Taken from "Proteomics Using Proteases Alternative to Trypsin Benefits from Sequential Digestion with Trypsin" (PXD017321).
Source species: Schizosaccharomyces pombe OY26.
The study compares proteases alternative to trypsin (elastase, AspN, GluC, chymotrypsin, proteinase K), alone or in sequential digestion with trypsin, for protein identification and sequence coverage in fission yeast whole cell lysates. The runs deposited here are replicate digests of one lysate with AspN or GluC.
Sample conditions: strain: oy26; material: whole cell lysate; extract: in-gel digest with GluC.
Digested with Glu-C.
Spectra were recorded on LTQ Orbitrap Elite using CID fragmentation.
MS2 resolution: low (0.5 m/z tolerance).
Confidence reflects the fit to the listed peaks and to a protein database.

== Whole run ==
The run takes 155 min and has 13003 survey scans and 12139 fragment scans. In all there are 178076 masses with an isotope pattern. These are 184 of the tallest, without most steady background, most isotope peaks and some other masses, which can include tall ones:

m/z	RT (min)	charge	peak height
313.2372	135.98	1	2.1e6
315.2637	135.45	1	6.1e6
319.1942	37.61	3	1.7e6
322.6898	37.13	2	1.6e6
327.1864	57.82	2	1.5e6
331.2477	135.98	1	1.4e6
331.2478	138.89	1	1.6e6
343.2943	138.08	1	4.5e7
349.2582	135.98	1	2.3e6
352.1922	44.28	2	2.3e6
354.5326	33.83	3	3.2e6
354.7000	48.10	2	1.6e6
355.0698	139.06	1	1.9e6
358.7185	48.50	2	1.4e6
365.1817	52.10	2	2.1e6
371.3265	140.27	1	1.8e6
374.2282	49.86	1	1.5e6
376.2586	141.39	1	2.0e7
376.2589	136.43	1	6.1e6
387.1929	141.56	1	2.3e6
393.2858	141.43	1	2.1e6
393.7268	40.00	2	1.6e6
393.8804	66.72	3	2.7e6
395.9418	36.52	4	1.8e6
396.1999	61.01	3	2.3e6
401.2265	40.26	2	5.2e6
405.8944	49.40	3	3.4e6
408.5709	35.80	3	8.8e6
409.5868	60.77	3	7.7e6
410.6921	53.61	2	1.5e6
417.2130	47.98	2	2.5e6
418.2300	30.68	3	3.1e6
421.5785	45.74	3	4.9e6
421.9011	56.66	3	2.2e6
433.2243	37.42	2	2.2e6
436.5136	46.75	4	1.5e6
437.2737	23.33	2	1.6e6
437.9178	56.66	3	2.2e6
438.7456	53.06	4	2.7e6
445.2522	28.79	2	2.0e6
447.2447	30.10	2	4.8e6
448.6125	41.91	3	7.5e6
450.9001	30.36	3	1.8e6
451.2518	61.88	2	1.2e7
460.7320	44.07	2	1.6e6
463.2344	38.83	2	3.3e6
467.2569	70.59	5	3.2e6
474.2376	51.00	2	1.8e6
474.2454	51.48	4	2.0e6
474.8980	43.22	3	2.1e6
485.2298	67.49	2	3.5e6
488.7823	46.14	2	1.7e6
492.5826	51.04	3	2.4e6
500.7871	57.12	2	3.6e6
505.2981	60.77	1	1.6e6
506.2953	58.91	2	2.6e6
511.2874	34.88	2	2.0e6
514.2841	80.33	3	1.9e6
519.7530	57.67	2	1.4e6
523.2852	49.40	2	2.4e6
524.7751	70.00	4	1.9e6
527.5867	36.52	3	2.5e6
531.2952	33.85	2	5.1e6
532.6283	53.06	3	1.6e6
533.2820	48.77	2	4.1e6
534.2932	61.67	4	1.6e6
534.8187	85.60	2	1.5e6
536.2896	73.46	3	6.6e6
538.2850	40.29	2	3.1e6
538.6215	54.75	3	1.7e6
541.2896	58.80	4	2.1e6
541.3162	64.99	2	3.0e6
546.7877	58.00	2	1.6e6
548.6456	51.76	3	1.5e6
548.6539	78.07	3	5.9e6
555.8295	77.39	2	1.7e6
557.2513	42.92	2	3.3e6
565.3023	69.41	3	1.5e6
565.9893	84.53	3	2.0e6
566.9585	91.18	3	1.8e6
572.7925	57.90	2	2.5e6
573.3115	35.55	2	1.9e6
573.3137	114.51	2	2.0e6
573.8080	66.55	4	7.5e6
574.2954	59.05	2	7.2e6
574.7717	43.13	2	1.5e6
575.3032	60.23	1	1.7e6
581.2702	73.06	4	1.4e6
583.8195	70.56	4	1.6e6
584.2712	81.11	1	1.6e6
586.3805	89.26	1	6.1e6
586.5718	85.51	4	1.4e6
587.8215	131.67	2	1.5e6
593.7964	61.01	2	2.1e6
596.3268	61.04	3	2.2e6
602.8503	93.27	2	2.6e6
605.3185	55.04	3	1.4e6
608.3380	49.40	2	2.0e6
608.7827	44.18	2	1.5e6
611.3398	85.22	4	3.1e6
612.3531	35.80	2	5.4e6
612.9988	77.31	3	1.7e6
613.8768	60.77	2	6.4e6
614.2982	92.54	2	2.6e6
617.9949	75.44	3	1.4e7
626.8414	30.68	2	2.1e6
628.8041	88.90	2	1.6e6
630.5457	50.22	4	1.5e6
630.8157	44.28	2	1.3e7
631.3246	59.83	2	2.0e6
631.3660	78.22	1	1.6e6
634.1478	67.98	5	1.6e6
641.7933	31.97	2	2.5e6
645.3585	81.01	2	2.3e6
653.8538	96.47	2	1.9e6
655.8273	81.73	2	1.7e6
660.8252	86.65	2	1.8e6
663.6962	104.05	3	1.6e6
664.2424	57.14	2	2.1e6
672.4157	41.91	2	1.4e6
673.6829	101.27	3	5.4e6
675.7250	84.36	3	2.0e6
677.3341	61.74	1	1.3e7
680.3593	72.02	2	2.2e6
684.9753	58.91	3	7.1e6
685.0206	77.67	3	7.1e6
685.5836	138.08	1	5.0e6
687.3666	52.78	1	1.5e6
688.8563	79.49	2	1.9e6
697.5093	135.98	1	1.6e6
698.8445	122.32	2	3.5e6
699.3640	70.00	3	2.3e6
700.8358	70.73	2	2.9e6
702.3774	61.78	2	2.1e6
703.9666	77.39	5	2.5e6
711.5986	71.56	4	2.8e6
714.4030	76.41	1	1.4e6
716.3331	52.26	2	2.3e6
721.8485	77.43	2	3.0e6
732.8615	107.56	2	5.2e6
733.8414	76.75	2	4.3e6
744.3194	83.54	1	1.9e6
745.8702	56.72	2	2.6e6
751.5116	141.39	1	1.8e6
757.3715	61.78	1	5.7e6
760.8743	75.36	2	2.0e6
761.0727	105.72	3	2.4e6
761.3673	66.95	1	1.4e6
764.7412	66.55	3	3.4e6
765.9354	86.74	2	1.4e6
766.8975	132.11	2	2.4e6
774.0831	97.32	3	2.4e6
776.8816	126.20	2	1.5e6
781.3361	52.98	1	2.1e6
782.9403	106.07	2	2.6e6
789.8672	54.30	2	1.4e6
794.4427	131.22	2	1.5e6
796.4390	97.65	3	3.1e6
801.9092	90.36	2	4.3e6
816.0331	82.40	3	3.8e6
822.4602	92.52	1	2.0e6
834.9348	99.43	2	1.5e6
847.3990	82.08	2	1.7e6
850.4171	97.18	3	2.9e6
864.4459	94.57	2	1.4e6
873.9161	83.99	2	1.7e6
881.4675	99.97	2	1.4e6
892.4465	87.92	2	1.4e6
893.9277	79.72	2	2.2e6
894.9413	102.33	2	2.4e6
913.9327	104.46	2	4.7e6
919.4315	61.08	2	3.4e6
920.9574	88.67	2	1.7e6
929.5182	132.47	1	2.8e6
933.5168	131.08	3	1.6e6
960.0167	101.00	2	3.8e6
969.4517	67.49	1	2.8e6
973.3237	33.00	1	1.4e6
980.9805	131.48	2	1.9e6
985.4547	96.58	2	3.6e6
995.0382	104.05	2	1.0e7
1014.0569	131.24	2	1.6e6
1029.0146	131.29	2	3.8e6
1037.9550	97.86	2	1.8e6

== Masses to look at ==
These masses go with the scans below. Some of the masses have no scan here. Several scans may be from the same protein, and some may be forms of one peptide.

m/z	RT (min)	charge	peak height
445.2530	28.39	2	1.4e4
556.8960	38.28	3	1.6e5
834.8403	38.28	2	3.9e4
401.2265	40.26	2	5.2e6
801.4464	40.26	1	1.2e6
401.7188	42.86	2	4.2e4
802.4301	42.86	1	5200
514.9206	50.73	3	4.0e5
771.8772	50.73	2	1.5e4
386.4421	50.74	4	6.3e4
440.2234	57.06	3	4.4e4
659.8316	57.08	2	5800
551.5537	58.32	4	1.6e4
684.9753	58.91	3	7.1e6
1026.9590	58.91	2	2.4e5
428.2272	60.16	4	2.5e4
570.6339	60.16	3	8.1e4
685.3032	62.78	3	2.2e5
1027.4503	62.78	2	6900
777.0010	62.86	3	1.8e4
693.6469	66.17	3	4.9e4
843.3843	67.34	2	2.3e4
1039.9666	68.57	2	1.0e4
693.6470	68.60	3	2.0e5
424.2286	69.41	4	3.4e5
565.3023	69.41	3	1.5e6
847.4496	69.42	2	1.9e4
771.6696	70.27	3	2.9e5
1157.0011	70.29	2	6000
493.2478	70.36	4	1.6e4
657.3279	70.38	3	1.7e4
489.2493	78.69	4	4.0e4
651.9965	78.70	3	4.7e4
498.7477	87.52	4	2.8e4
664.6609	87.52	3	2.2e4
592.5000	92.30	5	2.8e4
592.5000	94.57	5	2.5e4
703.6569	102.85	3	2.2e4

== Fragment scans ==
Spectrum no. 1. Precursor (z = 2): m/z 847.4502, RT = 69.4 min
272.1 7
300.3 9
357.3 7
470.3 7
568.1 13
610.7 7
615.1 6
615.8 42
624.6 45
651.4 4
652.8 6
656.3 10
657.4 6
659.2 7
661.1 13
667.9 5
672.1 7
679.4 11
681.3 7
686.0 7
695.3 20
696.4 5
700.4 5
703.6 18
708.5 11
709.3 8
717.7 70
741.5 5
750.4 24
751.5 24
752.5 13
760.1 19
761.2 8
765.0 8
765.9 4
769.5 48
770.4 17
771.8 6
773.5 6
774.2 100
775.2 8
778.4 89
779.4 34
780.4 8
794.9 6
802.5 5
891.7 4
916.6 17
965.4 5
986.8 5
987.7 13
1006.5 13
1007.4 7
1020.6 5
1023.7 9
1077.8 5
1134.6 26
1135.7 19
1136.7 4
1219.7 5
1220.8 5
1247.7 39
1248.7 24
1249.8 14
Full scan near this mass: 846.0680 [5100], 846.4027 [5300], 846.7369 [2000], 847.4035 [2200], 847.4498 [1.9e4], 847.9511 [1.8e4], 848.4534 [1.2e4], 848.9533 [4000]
Best match: YC[Carbamidomethyl]KRAVPMKIWIE
Match probability: 99%
Not ruled out: none
Peak labels: 916.6: y7, 686.0: y11++, 679.4: b5, 778.4: b6, 1006.5: b8, 1134.6: b9, 568.1: b9++, 1247.7: b10, 624.6: b10++, 717.7: b11++, 774.2: b12++, 802.5: y6-NH3, 651.4: a5, 1219.7: a10, 779.4: b6 13C, 1007.4: b8 13C, 1135.7: b9 13C, 1248.7: b10 13C

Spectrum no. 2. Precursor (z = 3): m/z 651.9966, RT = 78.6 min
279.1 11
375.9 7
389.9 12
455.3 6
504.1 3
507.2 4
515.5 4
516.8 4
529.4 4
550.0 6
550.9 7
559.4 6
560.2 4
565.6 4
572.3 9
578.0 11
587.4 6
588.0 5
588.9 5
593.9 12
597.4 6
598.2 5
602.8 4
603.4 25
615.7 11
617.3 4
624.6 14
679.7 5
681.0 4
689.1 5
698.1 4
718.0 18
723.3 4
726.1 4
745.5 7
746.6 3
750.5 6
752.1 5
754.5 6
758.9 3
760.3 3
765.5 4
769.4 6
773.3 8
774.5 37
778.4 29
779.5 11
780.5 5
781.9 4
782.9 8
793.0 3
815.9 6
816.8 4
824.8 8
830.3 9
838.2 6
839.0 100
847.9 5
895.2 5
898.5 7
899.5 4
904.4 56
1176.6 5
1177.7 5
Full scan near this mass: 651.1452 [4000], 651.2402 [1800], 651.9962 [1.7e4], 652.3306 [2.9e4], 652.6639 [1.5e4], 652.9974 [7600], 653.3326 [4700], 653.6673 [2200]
Compared with scan 1, the neutral mass is about 260.08 Da heavier. Shared peaks include that scan's b6 and b10++. Shifted by that mass, divided by the ion's charge: scan 1's b12++ to 904.4 (b14++ here), y7 to 1176.6 (y9 here), y11++ to 815.9 (y13++ here).
Best match: YC[Carbamidomethyl]KRAVPMKIWIEME
Match probability: 98%
Not ruled out: none
Peak labels: 279.1: y2, 1176.6: y9, 752.1: y12++, 815.9: y13++, 778.4: b6, 389.9: b6++, 624.6: b10++, 904.4: b14++, 830.3: b13-NH3++, 779.5: b6 13C

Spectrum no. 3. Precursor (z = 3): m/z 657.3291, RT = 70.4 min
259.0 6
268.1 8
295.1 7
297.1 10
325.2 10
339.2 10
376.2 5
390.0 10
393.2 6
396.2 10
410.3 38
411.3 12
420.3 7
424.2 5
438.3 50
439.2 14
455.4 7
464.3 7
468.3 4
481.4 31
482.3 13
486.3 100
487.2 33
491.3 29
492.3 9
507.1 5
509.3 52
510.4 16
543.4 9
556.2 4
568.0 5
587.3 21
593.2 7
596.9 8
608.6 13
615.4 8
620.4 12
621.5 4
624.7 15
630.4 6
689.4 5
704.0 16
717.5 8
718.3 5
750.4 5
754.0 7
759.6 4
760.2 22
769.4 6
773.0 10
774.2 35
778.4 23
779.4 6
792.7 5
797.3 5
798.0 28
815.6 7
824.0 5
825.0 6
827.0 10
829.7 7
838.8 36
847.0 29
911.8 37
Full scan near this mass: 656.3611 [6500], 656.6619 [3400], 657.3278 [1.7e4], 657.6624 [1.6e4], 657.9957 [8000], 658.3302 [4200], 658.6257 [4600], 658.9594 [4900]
Compared with scan 2, the neutral mass is about 16.00 Da heavier. The peaks in common include that scan's b6, b6++ and b10++. Shifted by that mass, divided by the ion's charge: that scan's y2 to 295.1, y13++ to 824.0.
Best match: YC[Carbamidomethyl]KRAVPMKIWIEM[Oxidation]E
Match probability: 99%
Not ruled out: none
Peak labels: 295.1: y2, 596.9: y9++, 824.0: y13++, 778.4: b6, 390.0: b6++, 438.3: b7++, 568.0: b9++, 624.7: b10++, 717.5: b11++, 774.2: b12++, 838.8: b13++, 911.8: b14++, 608.6: b14+++ or b4, 760.2: y12++ or b6-H2O, 779.4: b6 13C

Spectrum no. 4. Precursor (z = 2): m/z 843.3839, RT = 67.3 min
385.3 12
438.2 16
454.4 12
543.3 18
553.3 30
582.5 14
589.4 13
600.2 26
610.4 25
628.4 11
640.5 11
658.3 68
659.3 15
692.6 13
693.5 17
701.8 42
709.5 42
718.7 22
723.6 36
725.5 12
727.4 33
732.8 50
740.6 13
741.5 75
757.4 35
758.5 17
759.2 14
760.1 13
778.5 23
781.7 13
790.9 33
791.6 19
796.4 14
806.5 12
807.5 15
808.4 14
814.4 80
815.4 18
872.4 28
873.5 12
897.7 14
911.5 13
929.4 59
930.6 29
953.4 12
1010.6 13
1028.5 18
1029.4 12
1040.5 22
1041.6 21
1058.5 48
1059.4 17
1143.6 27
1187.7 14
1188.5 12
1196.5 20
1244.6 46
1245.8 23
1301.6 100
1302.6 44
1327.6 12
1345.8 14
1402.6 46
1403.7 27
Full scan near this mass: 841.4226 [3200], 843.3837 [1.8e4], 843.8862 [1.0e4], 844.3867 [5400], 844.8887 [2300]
Best match: IGITGGEEDGVDNSHVS
Match probability: 99%
Not ruled out: none
Peak labels: 543.3: y5, 658.3: y6, 814.4: y8, 929.4: y9, 1058.5: y10, 1187.7: y11, 1244.6: y12, 1301.6: y13, 1402.6: y14, 701.8: y14++, 385.3: b4, 628.4: b7, 872.4: b9, 1028.5: b11, 1143.6: b12, 741.5: b15++, 790.9: b16++, 1040.5: y10-H2O, 610.4: b7-H2O, 1010.6: b11-H2O, 1327.6: b14-NH3, 757.4: y7 or b8, 911.5: b10-H2O or y9-H2O, 659.3: y6 13C, 815.4: y8 13C, 873.5: b9 13C, 930.6: y9 13C, 1029.4: b11 13C, 1059.4: y10 13C, 1188.5: y11 13C, 1302.6: y13 13C, 1403.7: y14 13C

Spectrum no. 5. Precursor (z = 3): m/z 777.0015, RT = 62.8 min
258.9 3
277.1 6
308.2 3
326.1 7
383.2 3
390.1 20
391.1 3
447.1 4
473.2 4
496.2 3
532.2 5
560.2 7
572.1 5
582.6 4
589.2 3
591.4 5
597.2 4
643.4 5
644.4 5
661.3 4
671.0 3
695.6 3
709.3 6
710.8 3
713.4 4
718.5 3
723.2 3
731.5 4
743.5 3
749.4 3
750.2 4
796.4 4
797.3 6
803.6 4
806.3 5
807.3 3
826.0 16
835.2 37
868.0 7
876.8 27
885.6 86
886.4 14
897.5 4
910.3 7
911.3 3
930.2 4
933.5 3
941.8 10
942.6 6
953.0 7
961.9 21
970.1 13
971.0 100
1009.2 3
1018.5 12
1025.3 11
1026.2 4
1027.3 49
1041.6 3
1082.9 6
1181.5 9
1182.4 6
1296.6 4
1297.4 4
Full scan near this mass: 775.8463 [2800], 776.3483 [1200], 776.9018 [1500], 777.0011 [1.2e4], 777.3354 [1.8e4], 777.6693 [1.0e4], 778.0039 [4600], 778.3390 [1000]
Best match: M[Oxidation]EIGITGGEEDGVDNSHVSHTE
Match probability: 99%
Not ruled out: none
Peak labels: 473.2: y4, 709.3: y6, 796.4: y7, 910.3: y8, 1025.3: y9, 1181.5: y11, 591.4: y11++, 1296.6: y12, 713.4: y13++, 806.3: y15++, 835.2: y16++, 885.6: y17++, 941.8: y18++, 970.1: y19++, 1027.3: y20++, 277.1: b2, 390.1: b3, 447.1: b4, 560.2: b5, 661.3: b6, 826.0: y16-H2O++, 876.8: y17-NH3++ or y17-H2O++, 961.9: y19-NH3++ or y19-H2O++, 391.1: b3 13C, 911.3: y8 13C, 1026.2: y9 13C, 1182.4: y11 13C, 1297.4: y12 13C

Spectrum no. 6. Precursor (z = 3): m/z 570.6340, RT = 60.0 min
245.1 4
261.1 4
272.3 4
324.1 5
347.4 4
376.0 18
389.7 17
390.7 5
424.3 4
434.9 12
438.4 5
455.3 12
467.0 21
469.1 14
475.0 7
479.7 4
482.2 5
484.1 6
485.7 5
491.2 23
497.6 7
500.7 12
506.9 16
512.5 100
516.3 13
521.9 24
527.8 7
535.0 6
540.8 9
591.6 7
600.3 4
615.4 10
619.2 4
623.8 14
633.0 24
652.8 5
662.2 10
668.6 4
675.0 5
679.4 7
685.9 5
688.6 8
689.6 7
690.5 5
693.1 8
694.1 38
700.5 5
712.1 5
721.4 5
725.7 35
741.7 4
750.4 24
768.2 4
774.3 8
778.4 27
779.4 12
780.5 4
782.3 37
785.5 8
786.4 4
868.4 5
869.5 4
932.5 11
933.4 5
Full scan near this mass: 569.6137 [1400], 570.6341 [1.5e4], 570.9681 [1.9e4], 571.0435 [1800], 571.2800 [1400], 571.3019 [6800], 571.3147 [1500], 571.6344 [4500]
Compared with scan 1, the neutral mass is about 15.99 Da heavier. Shared peaks include scan 1's b5 and b6. Moved by the same mass, divided by the ion's charge: scan 1's b11++ to 725.7, b12++ to 782.3, y7 to 932.5, y11++ to 694.1.
Best match: YC[Carbamidomethyl]KRAVPM[Oxidation]KIWIE
Match probability: 99%
Not ruled out: none
Peak labels: 261.1: y2, 932.5: y7, 467.0: y7++, 694.1: y11++, 774.3: y12++, 324.1: b2, 679.4: b5, 778.4: b6, 389.7: b6++, 438.4: b7++, 725.7: b11++, 782.3: b12++, 521.9: b12+++, 662.2: b5-NH3, 424.3: a3, 516.3: y8++ or y12+++, 779.4: b6 13C, 933.4: y7 13C

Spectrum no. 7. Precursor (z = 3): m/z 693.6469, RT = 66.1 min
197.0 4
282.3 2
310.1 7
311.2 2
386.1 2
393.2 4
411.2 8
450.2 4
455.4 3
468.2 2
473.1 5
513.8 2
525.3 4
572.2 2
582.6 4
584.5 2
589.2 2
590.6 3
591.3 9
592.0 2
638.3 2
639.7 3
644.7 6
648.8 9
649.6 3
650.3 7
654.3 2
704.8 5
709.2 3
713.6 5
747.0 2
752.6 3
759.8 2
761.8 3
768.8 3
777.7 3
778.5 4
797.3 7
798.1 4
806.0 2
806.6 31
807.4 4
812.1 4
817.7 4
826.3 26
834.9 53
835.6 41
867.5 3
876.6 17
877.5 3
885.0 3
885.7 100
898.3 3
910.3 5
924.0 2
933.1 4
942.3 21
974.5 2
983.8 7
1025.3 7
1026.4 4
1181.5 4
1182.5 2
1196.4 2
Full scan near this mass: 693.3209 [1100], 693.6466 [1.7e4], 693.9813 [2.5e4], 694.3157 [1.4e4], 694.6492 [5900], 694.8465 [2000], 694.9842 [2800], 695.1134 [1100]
Compared with scan 5, this peptide measures about 250.06 Da lighter. Recurring here: scan 5's y8, y9, y11, y11++, y15++, y16++, y17++ and y18++. Shifted by that mass: scan 5's b4 to 197.0 (b2 here), b5 to 310.1 (b3 here), b6 to 411.2 (b4 here).
Best match: [Delta:H(2)C(2)]-IGITGGEEDGVDNSHVSHTE
Match probability: 85%
Not ruled out: none
Peak labels: 386.1: y3, 473.1: y4, 572.2: y5, 709.2: y6, 910.3: y8, 1025.3: y9, 1181.5: y11, 591.3: y11++, 648.8: y12++, 777.7: y14++, 806.6: y15++, 834.9: y16++, 885.7: y17++, 942.3: y18++, 197.0: b2, 310.1: b3, 411.2: b4, 468.2: b5, 525.3: b6, 654.3: b7, 898.3: b9, 393.2: b4-H2O, 450.2: b5-H2O, 826.3: y16-NH3++ or y16-H2O++, 876.6: y17-H2O++ or y17-NH3++, 1026.4: y9 13C, 1182.5: y11 13C

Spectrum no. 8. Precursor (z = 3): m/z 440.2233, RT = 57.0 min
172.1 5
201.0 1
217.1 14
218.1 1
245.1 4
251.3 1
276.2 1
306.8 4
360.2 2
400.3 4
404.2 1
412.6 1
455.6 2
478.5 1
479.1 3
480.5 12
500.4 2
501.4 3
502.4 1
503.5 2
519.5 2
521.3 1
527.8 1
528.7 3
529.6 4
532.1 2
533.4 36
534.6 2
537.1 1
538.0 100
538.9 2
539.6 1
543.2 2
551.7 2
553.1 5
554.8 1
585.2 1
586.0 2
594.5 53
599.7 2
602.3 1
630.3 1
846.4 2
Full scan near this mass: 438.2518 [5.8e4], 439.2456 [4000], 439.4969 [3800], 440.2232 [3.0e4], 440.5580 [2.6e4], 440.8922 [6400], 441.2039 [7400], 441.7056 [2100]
Best match: MLDLSEEPKKE
Match probability: 99%
Not ruled out: none
Peak labels: 501.4: y4, 480.5: y8++, 538.0: y9++, 594.5: y10++, 245.1: b2, 360.2: b3, 306.8: y5-H2O++, 528.7: y9-H2O++, 217.1: a2, 502.4: y4 13C

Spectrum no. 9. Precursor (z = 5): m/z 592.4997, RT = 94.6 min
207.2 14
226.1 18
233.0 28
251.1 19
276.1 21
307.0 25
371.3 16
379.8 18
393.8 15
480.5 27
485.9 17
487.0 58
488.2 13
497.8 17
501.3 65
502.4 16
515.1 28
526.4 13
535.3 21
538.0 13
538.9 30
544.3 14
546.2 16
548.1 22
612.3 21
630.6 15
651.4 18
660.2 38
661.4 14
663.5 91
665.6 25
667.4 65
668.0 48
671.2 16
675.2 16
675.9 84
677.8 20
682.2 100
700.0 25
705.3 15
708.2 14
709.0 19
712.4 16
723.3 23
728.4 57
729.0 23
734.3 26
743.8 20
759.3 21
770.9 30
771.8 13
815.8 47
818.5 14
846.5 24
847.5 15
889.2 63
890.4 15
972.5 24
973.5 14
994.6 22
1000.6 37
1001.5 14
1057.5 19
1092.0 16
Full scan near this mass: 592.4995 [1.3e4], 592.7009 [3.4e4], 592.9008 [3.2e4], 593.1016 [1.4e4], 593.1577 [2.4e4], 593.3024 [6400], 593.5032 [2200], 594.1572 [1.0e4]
Best match: [Delta:H(2)C(2)]-AYFKIHGEPLFSSHMLDLSEEPKKE
Match probability: 75%
Not ruled out: none
Peak labels: 276.1: y2, 501.3: y4, 759.3: y6, 846.5: y7, 728.4: y12++, 815.8: y14++, 889.2: y15++, 663.5: y17+++, 770.9: y20+++, 393.8: b6++, 972.5: b8, 487.0: b8++, 535.3: b9++, 665.6: b11++, 709.0: b12++, 1000.6: b17++, 667.4: b17+++, 734.3: b19+++, 612.3: y5-H2O, 233.0: a2, 538.0: y9++ or y14-H2O+++, 1057.5: y9-NH3 or b18++, 502.4: y4 13C, 847.5: y7 13C, 973.5: b8 13C

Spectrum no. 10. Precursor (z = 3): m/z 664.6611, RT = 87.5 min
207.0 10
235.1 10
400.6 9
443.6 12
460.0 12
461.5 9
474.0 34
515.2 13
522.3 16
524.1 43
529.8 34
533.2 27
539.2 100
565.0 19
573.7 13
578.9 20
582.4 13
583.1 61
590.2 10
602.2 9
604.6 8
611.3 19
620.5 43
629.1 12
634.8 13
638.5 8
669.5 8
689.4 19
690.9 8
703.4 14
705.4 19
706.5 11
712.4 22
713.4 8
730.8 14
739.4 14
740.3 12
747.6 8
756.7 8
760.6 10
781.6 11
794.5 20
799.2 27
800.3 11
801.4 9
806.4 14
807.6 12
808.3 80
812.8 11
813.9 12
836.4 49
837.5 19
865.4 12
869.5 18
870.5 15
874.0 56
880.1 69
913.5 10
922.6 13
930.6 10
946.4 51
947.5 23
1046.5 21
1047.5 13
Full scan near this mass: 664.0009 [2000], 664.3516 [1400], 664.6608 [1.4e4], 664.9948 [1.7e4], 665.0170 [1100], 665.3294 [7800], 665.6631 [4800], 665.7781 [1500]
Best match: AYFKIHGEPLFSSHMLD
Match probability: 99%
Not ruled out: none
Peak labels: 515.2: y4, 602.2: y5, 689.4: y6, 836.4: y7, 1046.5: y9, 524.1: y9++, 806.4: y14++, 235.1: b2, 760.6: b6, 946.4: b8, 474.0: b8++, 522.3: b9++, 578.9: b10++, 739.4: b13++, 808.3: b14++, 539.2: b14+++, 583.1: b15+++, 620.5: b16+++, 837.5: y7 13C, 947.5: b8 13C, 1047.5: y9 13C

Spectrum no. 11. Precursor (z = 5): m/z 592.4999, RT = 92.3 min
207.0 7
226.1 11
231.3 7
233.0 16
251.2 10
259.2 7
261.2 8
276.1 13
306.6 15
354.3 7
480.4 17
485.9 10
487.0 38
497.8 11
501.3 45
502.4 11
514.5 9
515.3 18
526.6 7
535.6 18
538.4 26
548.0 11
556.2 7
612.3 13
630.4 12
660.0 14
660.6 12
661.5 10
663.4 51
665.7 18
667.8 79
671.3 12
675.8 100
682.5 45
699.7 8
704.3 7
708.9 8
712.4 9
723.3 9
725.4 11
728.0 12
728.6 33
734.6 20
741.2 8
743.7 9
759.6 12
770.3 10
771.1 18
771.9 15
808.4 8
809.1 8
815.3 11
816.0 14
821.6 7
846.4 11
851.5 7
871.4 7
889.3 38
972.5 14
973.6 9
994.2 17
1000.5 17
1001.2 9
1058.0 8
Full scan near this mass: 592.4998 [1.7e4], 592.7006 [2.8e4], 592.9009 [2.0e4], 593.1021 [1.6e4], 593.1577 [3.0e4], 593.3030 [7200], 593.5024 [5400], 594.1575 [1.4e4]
Best match: [Delta:H(2)C(2)]-AYFKIHGEPLFSSHMLDLSEEPKKE
Match probability: 70%
Not ruled out: none
Peak labels: 276.1: y2, 501.3: y4, 251.2: y4++, 630.4: y5, 759.6: y6, 846.4: y7, 660.0: y11++, 728.6: y12++, 889.3: y15++, 994.2: y17++, 663.4: y17+++, 725.4: y19+++, 261.2: b2, 972.5: b8, 487.0: b8++, 535.6: b9++, 665.7: b11++, 708.9: b12++, 1000.5: b17++, 667.8: b17+++, 259.2: y2-NH3, 612.3: y5-H2O, 502.4: y4 13C, 973.6: b8 13C

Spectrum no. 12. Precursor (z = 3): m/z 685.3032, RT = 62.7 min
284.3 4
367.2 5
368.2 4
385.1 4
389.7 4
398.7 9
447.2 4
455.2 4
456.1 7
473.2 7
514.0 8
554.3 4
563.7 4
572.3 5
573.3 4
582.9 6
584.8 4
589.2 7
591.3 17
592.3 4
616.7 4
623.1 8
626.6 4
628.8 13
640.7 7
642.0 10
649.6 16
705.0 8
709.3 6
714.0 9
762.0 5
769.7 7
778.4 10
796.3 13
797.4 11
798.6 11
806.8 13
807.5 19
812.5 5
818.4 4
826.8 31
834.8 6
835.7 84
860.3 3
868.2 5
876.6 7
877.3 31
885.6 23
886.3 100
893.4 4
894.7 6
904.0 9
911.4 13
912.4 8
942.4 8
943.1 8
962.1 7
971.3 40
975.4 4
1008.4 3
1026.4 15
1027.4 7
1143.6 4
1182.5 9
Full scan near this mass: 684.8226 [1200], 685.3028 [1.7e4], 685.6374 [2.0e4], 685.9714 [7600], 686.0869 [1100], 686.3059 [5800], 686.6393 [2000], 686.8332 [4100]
Compared with scan 7, the neutral mass is about 25.03 Da lighter. Shared peaks include that scan's y4, y6, y15++ and y18++.
Best match: IGITGGEEDGVDN[Deamidated]SHVSHTE
Match probability: 99%
Not ruled out: none
Peak labels: 473.2: y4, 709.3: y6, 796.3: y7, 398.7: y7++, 911.4: y8, 1026.4: y9, 514.0: y9++, 1182.5: y11, 649.6: y12++, 714.0: y13++, 806.8: y15++, 835.7: y16++, 886.3: y17++, 942.4: y18++, 628.8: y18+++, 971.3: y19++, 284.3: b3, 1143.6: b12, 455.2: y4-H2O, 893.4: y8-H2O, 1008.4: y9-H2O, 367.2: b4-H2O, 778.4: y14++ or y7-H2O, 877.3: y17-H2O++ or y17-NH3++, 912.4: y8 13C, 1027.4: y9 13C

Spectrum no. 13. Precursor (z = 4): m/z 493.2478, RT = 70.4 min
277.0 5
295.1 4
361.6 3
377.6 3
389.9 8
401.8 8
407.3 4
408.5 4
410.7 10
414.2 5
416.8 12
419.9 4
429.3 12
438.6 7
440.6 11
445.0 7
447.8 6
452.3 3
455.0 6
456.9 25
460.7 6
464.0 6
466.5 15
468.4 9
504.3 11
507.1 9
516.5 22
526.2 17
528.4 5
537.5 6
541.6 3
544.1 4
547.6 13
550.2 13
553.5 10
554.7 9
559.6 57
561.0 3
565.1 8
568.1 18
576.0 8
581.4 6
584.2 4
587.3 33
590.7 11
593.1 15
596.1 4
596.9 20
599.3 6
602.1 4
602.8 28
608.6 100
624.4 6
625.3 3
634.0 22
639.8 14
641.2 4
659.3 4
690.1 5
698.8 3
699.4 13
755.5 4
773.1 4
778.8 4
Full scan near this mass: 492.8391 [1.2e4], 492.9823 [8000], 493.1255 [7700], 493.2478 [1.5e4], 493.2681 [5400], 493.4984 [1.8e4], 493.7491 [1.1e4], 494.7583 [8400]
The same neutral mass as scan 3, at another charge and at about the same time. The peaks in common include that scan's b6++, b9++, y2 and y9++.
Best match: YC[Carbamidomethyl]KRAVPMKIWIEM[Oxidation]E
Match probability: 95%
Not ruled out: none
Peak labels: 295.1: y2, 596.9: y9++, 452.3: b3, 389.9: b6++, 568.1: b9++, 416.8: b10+++, 516.5: b12+++, 559.6: b13+++, 608.6: b14+++, 429.3: b7-H2O++

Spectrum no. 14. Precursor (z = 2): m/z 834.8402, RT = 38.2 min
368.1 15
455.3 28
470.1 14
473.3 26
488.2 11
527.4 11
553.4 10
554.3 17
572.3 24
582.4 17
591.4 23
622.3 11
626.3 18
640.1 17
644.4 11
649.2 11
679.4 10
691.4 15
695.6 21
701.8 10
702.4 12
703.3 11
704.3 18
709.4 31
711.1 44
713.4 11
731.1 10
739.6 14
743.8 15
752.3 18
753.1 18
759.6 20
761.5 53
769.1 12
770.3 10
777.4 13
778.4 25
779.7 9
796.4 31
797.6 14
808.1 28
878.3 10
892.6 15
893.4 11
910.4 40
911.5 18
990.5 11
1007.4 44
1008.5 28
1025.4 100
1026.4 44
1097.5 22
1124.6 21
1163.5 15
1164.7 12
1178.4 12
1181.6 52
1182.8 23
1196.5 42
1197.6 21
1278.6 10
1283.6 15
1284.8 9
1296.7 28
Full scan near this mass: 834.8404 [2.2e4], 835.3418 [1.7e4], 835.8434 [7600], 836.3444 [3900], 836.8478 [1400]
Against scan 12, this peptide measures about 385.22 Da lighter. Shared peaks include scan 12's y4, y6 and y7.
Best match: GGEEDGVDNSHVSHTE
Match probability: 99%
Not ruled out: none
Peak labels: 473.3: y4, 572.3: y5, 709.4: y6, 796.4: y7, 910.4: y8, 1025.4: y9, 1124.6: y10, 1181.6: y11, 591.4: y11++, 1296.7: y12, 713.4: y13++, 488.2: b5, 644.4: b7, 1097.5: b11, 1196.5: b12, 1283.6: b13, 711.1: b14++, 761.5: b15++, 455.3: y4-H2O, 691.4: y6-H2O, 1278.6: y12-H2O, 470.1: b5-H2O, 626.3: b7-H2O, 911.5: y8 13C, 1026.4: y9 13C, 1182.8: y11 13C, 1197.6: b12 13C

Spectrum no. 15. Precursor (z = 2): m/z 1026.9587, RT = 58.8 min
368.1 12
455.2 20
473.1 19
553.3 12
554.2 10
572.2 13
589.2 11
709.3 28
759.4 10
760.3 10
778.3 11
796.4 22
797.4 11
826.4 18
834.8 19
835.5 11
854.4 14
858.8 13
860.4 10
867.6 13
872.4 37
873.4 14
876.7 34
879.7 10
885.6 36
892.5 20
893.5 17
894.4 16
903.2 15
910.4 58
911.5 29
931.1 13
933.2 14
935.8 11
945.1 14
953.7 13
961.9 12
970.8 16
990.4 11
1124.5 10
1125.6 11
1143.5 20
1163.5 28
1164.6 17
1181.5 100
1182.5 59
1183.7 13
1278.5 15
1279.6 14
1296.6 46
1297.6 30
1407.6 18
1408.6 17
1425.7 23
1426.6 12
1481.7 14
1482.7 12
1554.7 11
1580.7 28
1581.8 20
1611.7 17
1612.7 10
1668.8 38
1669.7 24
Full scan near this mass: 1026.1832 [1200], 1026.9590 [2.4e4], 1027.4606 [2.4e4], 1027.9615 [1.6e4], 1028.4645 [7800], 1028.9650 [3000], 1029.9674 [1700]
Against scan 12, this peptide measures about 0.98 Da lighter. Recurring here: that scan's b12, y4, y6 and y7.
Best match: IGITGGEEDGVDNSHVSHTE
Match probability: 99%
Not ruled out: none
Peak labels: 473.1: y4, 572.2: y5, 709.3: y6, 796.4: y7, 910.4: y8, 1124.5: y10, 1181.5: y11, 1296.6: y12, 1425.7: y13, 1554.7: y14, 1611.7: y15, 1668.8: y16, 885.6: y17++, 872.4: b9, 1143.5: b12, 1481.7: b15, 1580.7: b16, 368.1: y3-H2O, 455.2: y4-H2O, 1163.5: y11-H2O, 1278.5: y12-H2O, 854.4: b9-H2O, 1125.6: b12-H2O, 797.4: y7 13C, 873.4: b9 13C, 911.5: y8 13C, 1164.6: y11-H2O 13C, 1182.5: y11 13C, 1279.6: y12-H2O 13C, 1297.6: y12 13C, 1426.6: y13 13C, 1482.7: b15 13C, 1581.8: b16 13C, 1612.7: y15 13C, 1669.7: y16 13C

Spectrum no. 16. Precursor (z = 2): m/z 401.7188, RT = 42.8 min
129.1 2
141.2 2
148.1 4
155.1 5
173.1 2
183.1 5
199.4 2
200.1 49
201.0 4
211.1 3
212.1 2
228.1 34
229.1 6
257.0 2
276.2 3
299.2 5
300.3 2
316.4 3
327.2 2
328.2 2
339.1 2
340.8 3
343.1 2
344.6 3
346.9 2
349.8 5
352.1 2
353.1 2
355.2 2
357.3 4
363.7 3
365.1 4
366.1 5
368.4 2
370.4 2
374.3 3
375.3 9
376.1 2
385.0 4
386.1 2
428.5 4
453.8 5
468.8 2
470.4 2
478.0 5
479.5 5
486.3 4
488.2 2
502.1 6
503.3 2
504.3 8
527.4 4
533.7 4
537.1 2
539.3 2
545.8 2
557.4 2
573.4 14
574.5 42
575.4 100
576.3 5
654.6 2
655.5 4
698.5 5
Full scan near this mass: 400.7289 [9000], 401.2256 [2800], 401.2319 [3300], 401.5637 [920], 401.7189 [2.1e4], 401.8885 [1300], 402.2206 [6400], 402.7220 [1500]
Best match: NIAQ[Deamidated]VKE
Match probability: 90%
Not ruled out: N[Deamidated]IAQVKE, probability 10%
Peak labels (top candidate): 148.1: y1, 276.2: y2, 375.3: y3, 504.3: y4, 575.4: y5, 228.1: b2, 299.2: b3, 527.4: b5, 655.5: b6, 357.3: y3-H2O, 486.3: y4-H2O, 557.4: y5-H2O, 211.1: b2-NH3, 200.1: a2, 376.1: y3 13C, 576.3: y5 13C

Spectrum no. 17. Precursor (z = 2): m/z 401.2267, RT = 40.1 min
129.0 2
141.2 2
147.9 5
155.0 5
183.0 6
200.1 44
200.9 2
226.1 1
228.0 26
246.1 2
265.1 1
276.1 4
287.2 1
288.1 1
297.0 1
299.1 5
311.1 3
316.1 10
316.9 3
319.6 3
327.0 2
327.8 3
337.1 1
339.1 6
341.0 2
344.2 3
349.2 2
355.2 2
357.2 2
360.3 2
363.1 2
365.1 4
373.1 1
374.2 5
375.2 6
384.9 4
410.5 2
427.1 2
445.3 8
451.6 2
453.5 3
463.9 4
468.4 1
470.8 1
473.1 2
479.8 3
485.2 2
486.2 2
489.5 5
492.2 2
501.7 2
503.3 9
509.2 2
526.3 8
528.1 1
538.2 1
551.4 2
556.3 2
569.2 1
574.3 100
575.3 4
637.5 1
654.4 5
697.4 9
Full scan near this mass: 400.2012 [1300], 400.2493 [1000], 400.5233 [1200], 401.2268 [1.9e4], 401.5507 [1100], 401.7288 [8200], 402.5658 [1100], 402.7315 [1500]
Against scan 16, this peptide measures about 0.98 Da lighter. Recurring here: scan 16's b2, b3, y2 and y3.
Best match: NIAQVKE
Match probability: 99%
Not ruled out: none
Peak labels: 276.1: y2, 375.2: y3, 503.3: y4, 574.3: y5, 344.2: y6++, 228.0: b2, 299.1: b3, 427.1: b4, 526.3: b5, 654.4: b6, 357.2: y3-H2O, 486.2: y4-NH3, 509.2: b5-NH3, 200.1: a2, 575.3: y5 13C

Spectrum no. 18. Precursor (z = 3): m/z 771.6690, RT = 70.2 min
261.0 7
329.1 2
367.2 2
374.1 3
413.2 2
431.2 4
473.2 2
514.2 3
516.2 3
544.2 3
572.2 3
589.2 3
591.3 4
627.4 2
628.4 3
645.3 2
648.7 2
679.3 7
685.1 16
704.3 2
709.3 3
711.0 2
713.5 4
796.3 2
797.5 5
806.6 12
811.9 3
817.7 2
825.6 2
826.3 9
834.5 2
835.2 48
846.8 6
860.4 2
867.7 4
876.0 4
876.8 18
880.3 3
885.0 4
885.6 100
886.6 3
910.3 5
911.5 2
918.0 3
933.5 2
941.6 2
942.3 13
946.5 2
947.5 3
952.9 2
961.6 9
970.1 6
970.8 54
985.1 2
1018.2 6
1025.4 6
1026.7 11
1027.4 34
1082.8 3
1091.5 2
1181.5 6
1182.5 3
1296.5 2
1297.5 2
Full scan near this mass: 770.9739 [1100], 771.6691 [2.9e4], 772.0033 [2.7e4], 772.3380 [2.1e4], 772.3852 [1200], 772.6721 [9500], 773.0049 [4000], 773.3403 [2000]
Relative to scan 5, the neutral mass is about 16.00 Da lighter. The peaks in common include scan 5's y11++, y12, y13++, y15++, y16++, y17++, y18++ and y20++. Moved by the same mass: scan 5's b2 to 261.0, b3 to 374.1, b4 to 431.2, b5 to 544.2, b6 to 645.3.
Best match: MEIGITGGEEDGVDNSHVSHTE
Match probability: 99%
Not ruled out: none
Peak labels: 473.2: y4, 572.2: y5, 709.3: y6, 796.3: y7, 910.3: y8, 1025.4: y9, 1181.5: y11, 591.3: y11++, 1296.5: y12, 648.7: y12++, 713.5: y13++, 806.6: y15++, 835.2: y16++, 885.6: y17++, 942.3: y18++, 970.8: y19++, 1027.4: y20++, 685.1: y20+++, 1091.5: y21++, 261.0: b2, 374.1: b3, 431.2: b4, 544.2: b5, 645.3: b6, 961.6: y19-H2O++, 516.2: a5, 826.3: y16-NH3++ or y16-H2O++, 876.8: y17-NH3++ or y17-H2O++, 911.5: y8 13C, 1182.5: y11 13C

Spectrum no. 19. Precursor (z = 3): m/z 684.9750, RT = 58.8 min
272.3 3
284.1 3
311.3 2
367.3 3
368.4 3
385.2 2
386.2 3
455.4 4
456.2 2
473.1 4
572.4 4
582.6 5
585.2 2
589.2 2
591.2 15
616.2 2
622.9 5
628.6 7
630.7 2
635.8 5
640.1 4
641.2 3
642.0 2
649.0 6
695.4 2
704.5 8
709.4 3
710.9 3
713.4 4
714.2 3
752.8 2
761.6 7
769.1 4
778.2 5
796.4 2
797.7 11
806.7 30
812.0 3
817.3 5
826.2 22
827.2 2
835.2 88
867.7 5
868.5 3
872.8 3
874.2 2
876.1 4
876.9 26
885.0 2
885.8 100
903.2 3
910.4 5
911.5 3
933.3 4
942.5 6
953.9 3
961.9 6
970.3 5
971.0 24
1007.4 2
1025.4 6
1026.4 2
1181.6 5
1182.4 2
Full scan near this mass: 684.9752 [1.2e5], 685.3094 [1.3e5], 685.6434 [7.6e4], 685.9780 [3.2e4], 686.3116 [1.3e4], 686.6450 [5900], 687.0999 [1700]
The same neutral mass as scan 15, in a different charge state and at about the same time. Recurring here: that scan's y4, y6, y7, y8, y11 and y17++.
Best match: IGITGGEEDGVDNSHVSHTE
Match probability: 99%
Not ruled out: none
Peak labels: 386.2: y3, 473.1: y4, 709.4: y6, 796.4: y7, 910.4: y8, 1025.4: y9, 1181.6: y11, 591.2: y11++, 649.0: y12++, 713.4: y13++, 806.7: y15++, 835.2: y16++, 885.8: y17++, 284.1: b3, 385.2: b4, 1007.4: y9-H2O, 367.3: b4-H2O, 797.7: y15-H2O++ or y15-NH3++, 1026.4: y9 13C, 1182.4: y11 13C

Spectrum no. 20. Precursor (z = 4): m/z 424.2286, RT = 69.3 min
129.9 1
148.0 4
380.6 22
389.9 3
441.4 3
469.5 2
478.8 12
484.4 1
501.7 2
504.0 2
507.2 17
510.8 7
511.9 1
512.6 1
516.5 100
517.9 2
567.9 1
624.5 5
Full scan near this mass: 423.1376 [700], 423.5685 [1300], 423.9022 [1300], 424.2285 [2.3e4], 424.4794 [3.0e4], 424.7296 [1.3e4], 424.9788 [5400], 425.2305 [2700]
Best match: YC[Carbamidomethyl]KRAVPMKIWIE
Match probability: 98%
Not ruled out: none
Peak labels: 148.0: y1, 389.9: b6++, 504.0: b8++, 624.5: b10++, 478.8: b11+++, 516.5: b12+++, 380.6: b6-H2O++

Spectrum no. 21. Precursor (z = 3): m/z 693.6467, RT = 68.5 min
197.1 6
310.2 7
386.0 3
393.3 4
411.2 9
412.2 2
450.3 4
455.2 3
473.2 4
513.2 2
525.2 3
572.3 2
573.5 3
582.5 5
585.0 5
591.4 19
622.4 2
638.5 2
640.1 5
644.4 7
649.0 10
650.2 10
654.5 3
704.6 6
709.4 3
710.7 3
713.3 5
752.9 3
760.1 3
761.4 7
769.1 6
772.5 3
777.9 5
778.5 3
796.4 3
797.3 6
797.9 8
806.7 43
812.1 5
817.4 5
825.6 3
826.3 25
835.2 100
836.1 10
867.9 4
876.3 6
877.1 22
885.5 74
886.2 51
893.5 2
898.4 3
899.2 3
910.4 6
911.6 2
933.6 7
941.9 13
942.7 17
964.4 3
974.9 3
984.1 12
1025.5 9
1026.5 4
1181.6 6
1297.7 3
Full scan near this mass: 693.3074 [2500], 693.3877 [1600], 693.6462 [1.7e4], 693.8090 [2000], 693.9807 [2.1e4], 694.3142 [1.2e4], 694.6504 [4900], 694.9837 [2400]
The same precursor as scan 7, but 2 min later. Shared peaks include that scan's y11, y11++, y12++, y14++, y15++, y16++, y17++ and y18++.
Best match: [Delta:H(2)C(2)]-IGITGGEEDGVDNSHVSHTE
Match probability: 85%
Not ruled out: none
Peak labels: 386.0: y3, 473.2: y4, 572.3: y5, 709.4: y6, 796.4: y7, 910.4: y8, 1025.5: y9, 1181.6: y11, 591.4: y11++, 649.0: y12++, 713.3: y13++, 777.9: y14++, 806.7: y15++, 835.2: y16++, 885.5: y17++, 941.9: y18++, 197.1: b2, 310.2: b3, 411.2: b4, 525.2: b6, 654.5: b7, 898.4: b9, 455.2: y4-H2O, 393.3: b4-H2O, 450.3: b5-H2O, 412.2: b4 13C, 1026.5: y9 13C

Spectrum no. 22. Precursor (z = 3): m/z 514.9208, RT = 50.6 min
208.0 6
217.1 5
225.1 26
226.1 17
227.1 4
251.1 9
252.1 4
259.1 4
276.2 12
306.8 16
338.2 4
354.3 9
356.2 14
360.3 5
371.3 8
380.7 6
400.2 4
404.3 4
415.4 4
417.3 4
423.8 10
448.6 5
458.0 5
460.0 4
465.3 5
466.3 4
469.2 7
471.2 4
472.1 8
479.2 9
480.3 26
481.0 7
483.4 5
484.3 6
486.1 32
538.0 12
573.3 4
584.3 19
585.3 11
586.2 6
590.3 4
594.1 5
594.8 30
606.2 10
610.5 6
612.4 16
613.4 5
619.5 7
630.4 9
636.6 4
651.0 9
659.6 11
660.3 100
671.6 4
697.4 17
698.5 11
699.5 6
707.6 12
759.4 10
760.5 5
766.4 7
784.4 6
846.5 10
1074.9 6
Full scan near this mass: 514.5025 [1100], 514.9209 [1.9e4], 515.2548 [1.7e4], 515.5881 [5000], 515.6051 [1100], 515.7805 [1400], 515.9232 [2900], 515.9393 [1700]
Against scan 8, this peptide measures about 224.09 Da heavier. Recurring here: scan 8's y8++, y9++ and y10++. Shifted by that mass: scan 8's b2 to 469.2 (b4 here), b3 to 584.3 (b5 here).
Best match: SHMLDLSEEPKKE
Match probability: 99%
Not ruled out: none
Peak labels: 276.2: y2, 404.3: y3, 251.1: y4++, 630.4: y5, 759.4: y6, 846.5: y7, 423.8: y7++, 480.3: y8++, 538.0: y9++, 594.8: y10++, 660.3: y11++, 486.1: y12+++, 225.1: b2, 356.2: b3, 469.2: b4, 584.3: b5, 697.4: b6, 784.4: b7, 483.4: y4-H2O, 484.3: y4-NH3, 612.4: y5-H2O, 651.0: y11-H2O++, 338.2: b3-H2O, 766.4: b7-H2O, 760.5: y6 13C

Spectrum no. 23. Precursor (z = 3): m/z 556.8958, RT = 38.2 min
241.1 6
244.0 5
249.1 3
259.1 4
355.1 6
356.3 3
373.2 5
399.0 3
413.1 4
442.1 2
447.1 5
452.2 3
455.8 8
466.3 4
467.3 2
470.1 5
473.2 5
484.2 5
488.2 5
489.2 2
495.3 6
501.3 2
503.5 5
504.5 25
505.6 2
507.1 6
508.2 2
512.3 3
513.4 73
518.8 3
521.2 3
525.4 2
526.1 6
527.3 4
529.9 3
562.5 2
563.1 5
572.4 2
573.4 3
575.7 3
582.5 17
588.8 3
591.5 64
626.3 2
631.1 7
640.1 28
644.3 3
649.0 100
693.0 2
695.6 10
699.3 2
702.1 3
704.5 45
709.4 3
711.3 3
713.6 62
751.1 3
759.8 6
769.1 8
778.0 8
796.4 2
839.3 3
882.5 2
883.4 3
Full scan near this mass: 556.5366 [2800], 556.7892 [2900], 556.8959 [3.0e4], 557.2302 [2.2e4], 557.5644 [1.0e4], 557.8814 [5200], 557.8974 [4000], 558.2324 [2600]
The same neutral mass as scan 14, in a different charge state and at about the same time. The peaks in common include scan 14's b5, b7, y4, y5, y6, y7, y11++ and y13++.
Best match: GGEEDGVDNSHVSHTE
Match probability: 99%
Not ruled out: none
Peak labels: 249.1: y2, 473.2: y4, 572.4: y5, 709.4: y6, 796.4: y7, 455.8: y8++, 513.4: y9++, 591.5: y11++, 649.0: y12++, 713.6: y13++, 778.0: y14++, 244.0: b3, 373.2: b4, 488.2: b5, 644.3: b7, 504.5: y9-H2O++, 582.5: y11-H2O++, 704.5: y13-H2O++, 640.1: y12-H2O++ or y12-NH3++

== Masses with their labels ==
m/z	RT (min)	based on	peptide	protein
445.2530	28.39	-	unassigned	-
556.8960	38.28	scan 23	GGEEDGVDNSHVSHTE	fba1
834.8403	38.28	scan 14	GGEEDGVDNSHVSHTE	fba1
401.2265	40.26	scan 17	NIAQVKE	fba1
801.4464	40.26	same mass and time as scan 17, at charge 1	NIAQVKE	fba1
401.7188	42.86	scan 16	NIAQ[Deamidated]VKE (site uncertain)	fba1
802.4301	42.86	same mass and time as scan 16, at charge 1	NIAQ[Deamidated]VKE (site uncertain)	fba1
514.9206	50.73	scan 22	SHMLDLSEEPKKE	fba1
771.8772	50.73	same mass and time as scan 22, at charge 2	SHMLDLSEEPKKE	fba1
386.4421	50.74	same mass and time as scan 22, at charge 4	SHMLDLSEEPKKE	fba1
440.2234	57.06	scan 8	MLDLSEEPKKE	fba1
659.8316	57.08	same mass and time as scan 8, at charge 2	MLDLSEEPKKE	fba1
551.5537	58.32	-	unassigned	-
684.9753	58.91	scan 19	IGITGGEEDGVDNSHVSHTE	fba1
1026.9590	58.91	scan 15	IGITGGEEDGVDNSHVSHTE	fba1
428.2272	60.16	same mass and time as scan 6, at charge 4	YC[Carbamidomethyl]KRAVPM[Oxidation]KIWIE	fba1
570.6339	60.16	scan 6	YC[Carbamidomethyl]KRAVPM[Oxidation]KIWIE	fba1
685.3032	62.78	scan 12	IGITGGEEDGVDN[Deamidated]SHVSHTE	fba1
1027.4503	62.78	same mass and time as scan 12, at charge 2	IGITGGEEDGVDN[Deamidated]SHVSHTE	fba1
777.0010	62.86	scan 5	M[Oxidation]EIGITGGEEDGVDNSHVSHTE	fba1
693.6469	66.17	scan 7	[Delta:H(2)C(2)]-IGITGGEEDGVDNSHVSHTE	fba1
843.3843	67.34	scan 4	IGITGGEEDGVDNSHVS	fba1
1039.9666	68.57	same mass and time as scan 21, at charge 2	[Delta:H(2)C(2)]-IGITGGEEDGVDNSHVSHTE	fba1
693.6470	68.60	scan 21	[Delta:H(2)C(2)]-IGITGGEEDGVDNSHVSHTE	fba1
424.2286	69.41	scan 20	YC[Carbamidomethyl]KRAVPMKIWIE	fba1
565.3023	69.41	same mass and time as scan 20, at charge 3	YC[Carbamidomethyl]KRAVPMKIWIE	fba1
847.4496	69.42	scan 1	YC[Carbamidomethyl]KRAVPMKIWIE	fba1
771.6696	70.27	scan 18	MEIGITGGEEDGVDNSHVSHTE	fba1
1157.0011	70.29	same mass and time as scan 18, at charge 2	MEIGITGGEEDGVDNSHVSHTE	fba1
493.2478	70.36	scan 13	YC[Carbamidomethyl]KRAVPMKIWIEM[Oxidation]E	fba1
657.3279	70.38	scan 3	YC[Carbamidomethyl]KRAVPMKIWIEM[Oxidation]E	fba1
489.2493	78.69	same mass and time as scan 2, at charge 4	YC[Carbamidomethyl]KRAVPMKIWIEME	fba1
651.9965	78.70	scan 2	YC[Carbamidomethyl]KRAVPMKIWIEME	fba1
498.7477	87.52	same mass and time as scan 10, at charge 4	AYFKIHGEPLFSSHMLD	fba1
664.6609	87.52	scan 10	AYFKIHGEPLFSSHMLD	fba1
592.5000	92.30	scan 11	[Delta:H(2)C(2)]-AYFKIHGEPLFSSHMLDLSEEPKKE (uncertain)	fba1, if the peptide is right
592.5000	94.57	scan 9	[Delta:H(2)C(2)]-AYFKIHGEPLFSSHMLDLSEEPKKE (uncertain)	fba1, if the peptide is right
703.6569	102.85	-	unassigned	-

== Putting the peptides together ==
- Scans 1, 2, 3, 4, 5, 6, 7, 8, 10, 12, 13, 14, 15, 16, 17, 18, 19, 20, 21, 22 and 23: 10 peptides of Fructose-bisphosphate aldolase (fba1, P36580). These scans cover residues 127-193 of its 358 residues. Scans 9 and 11 may belong here too.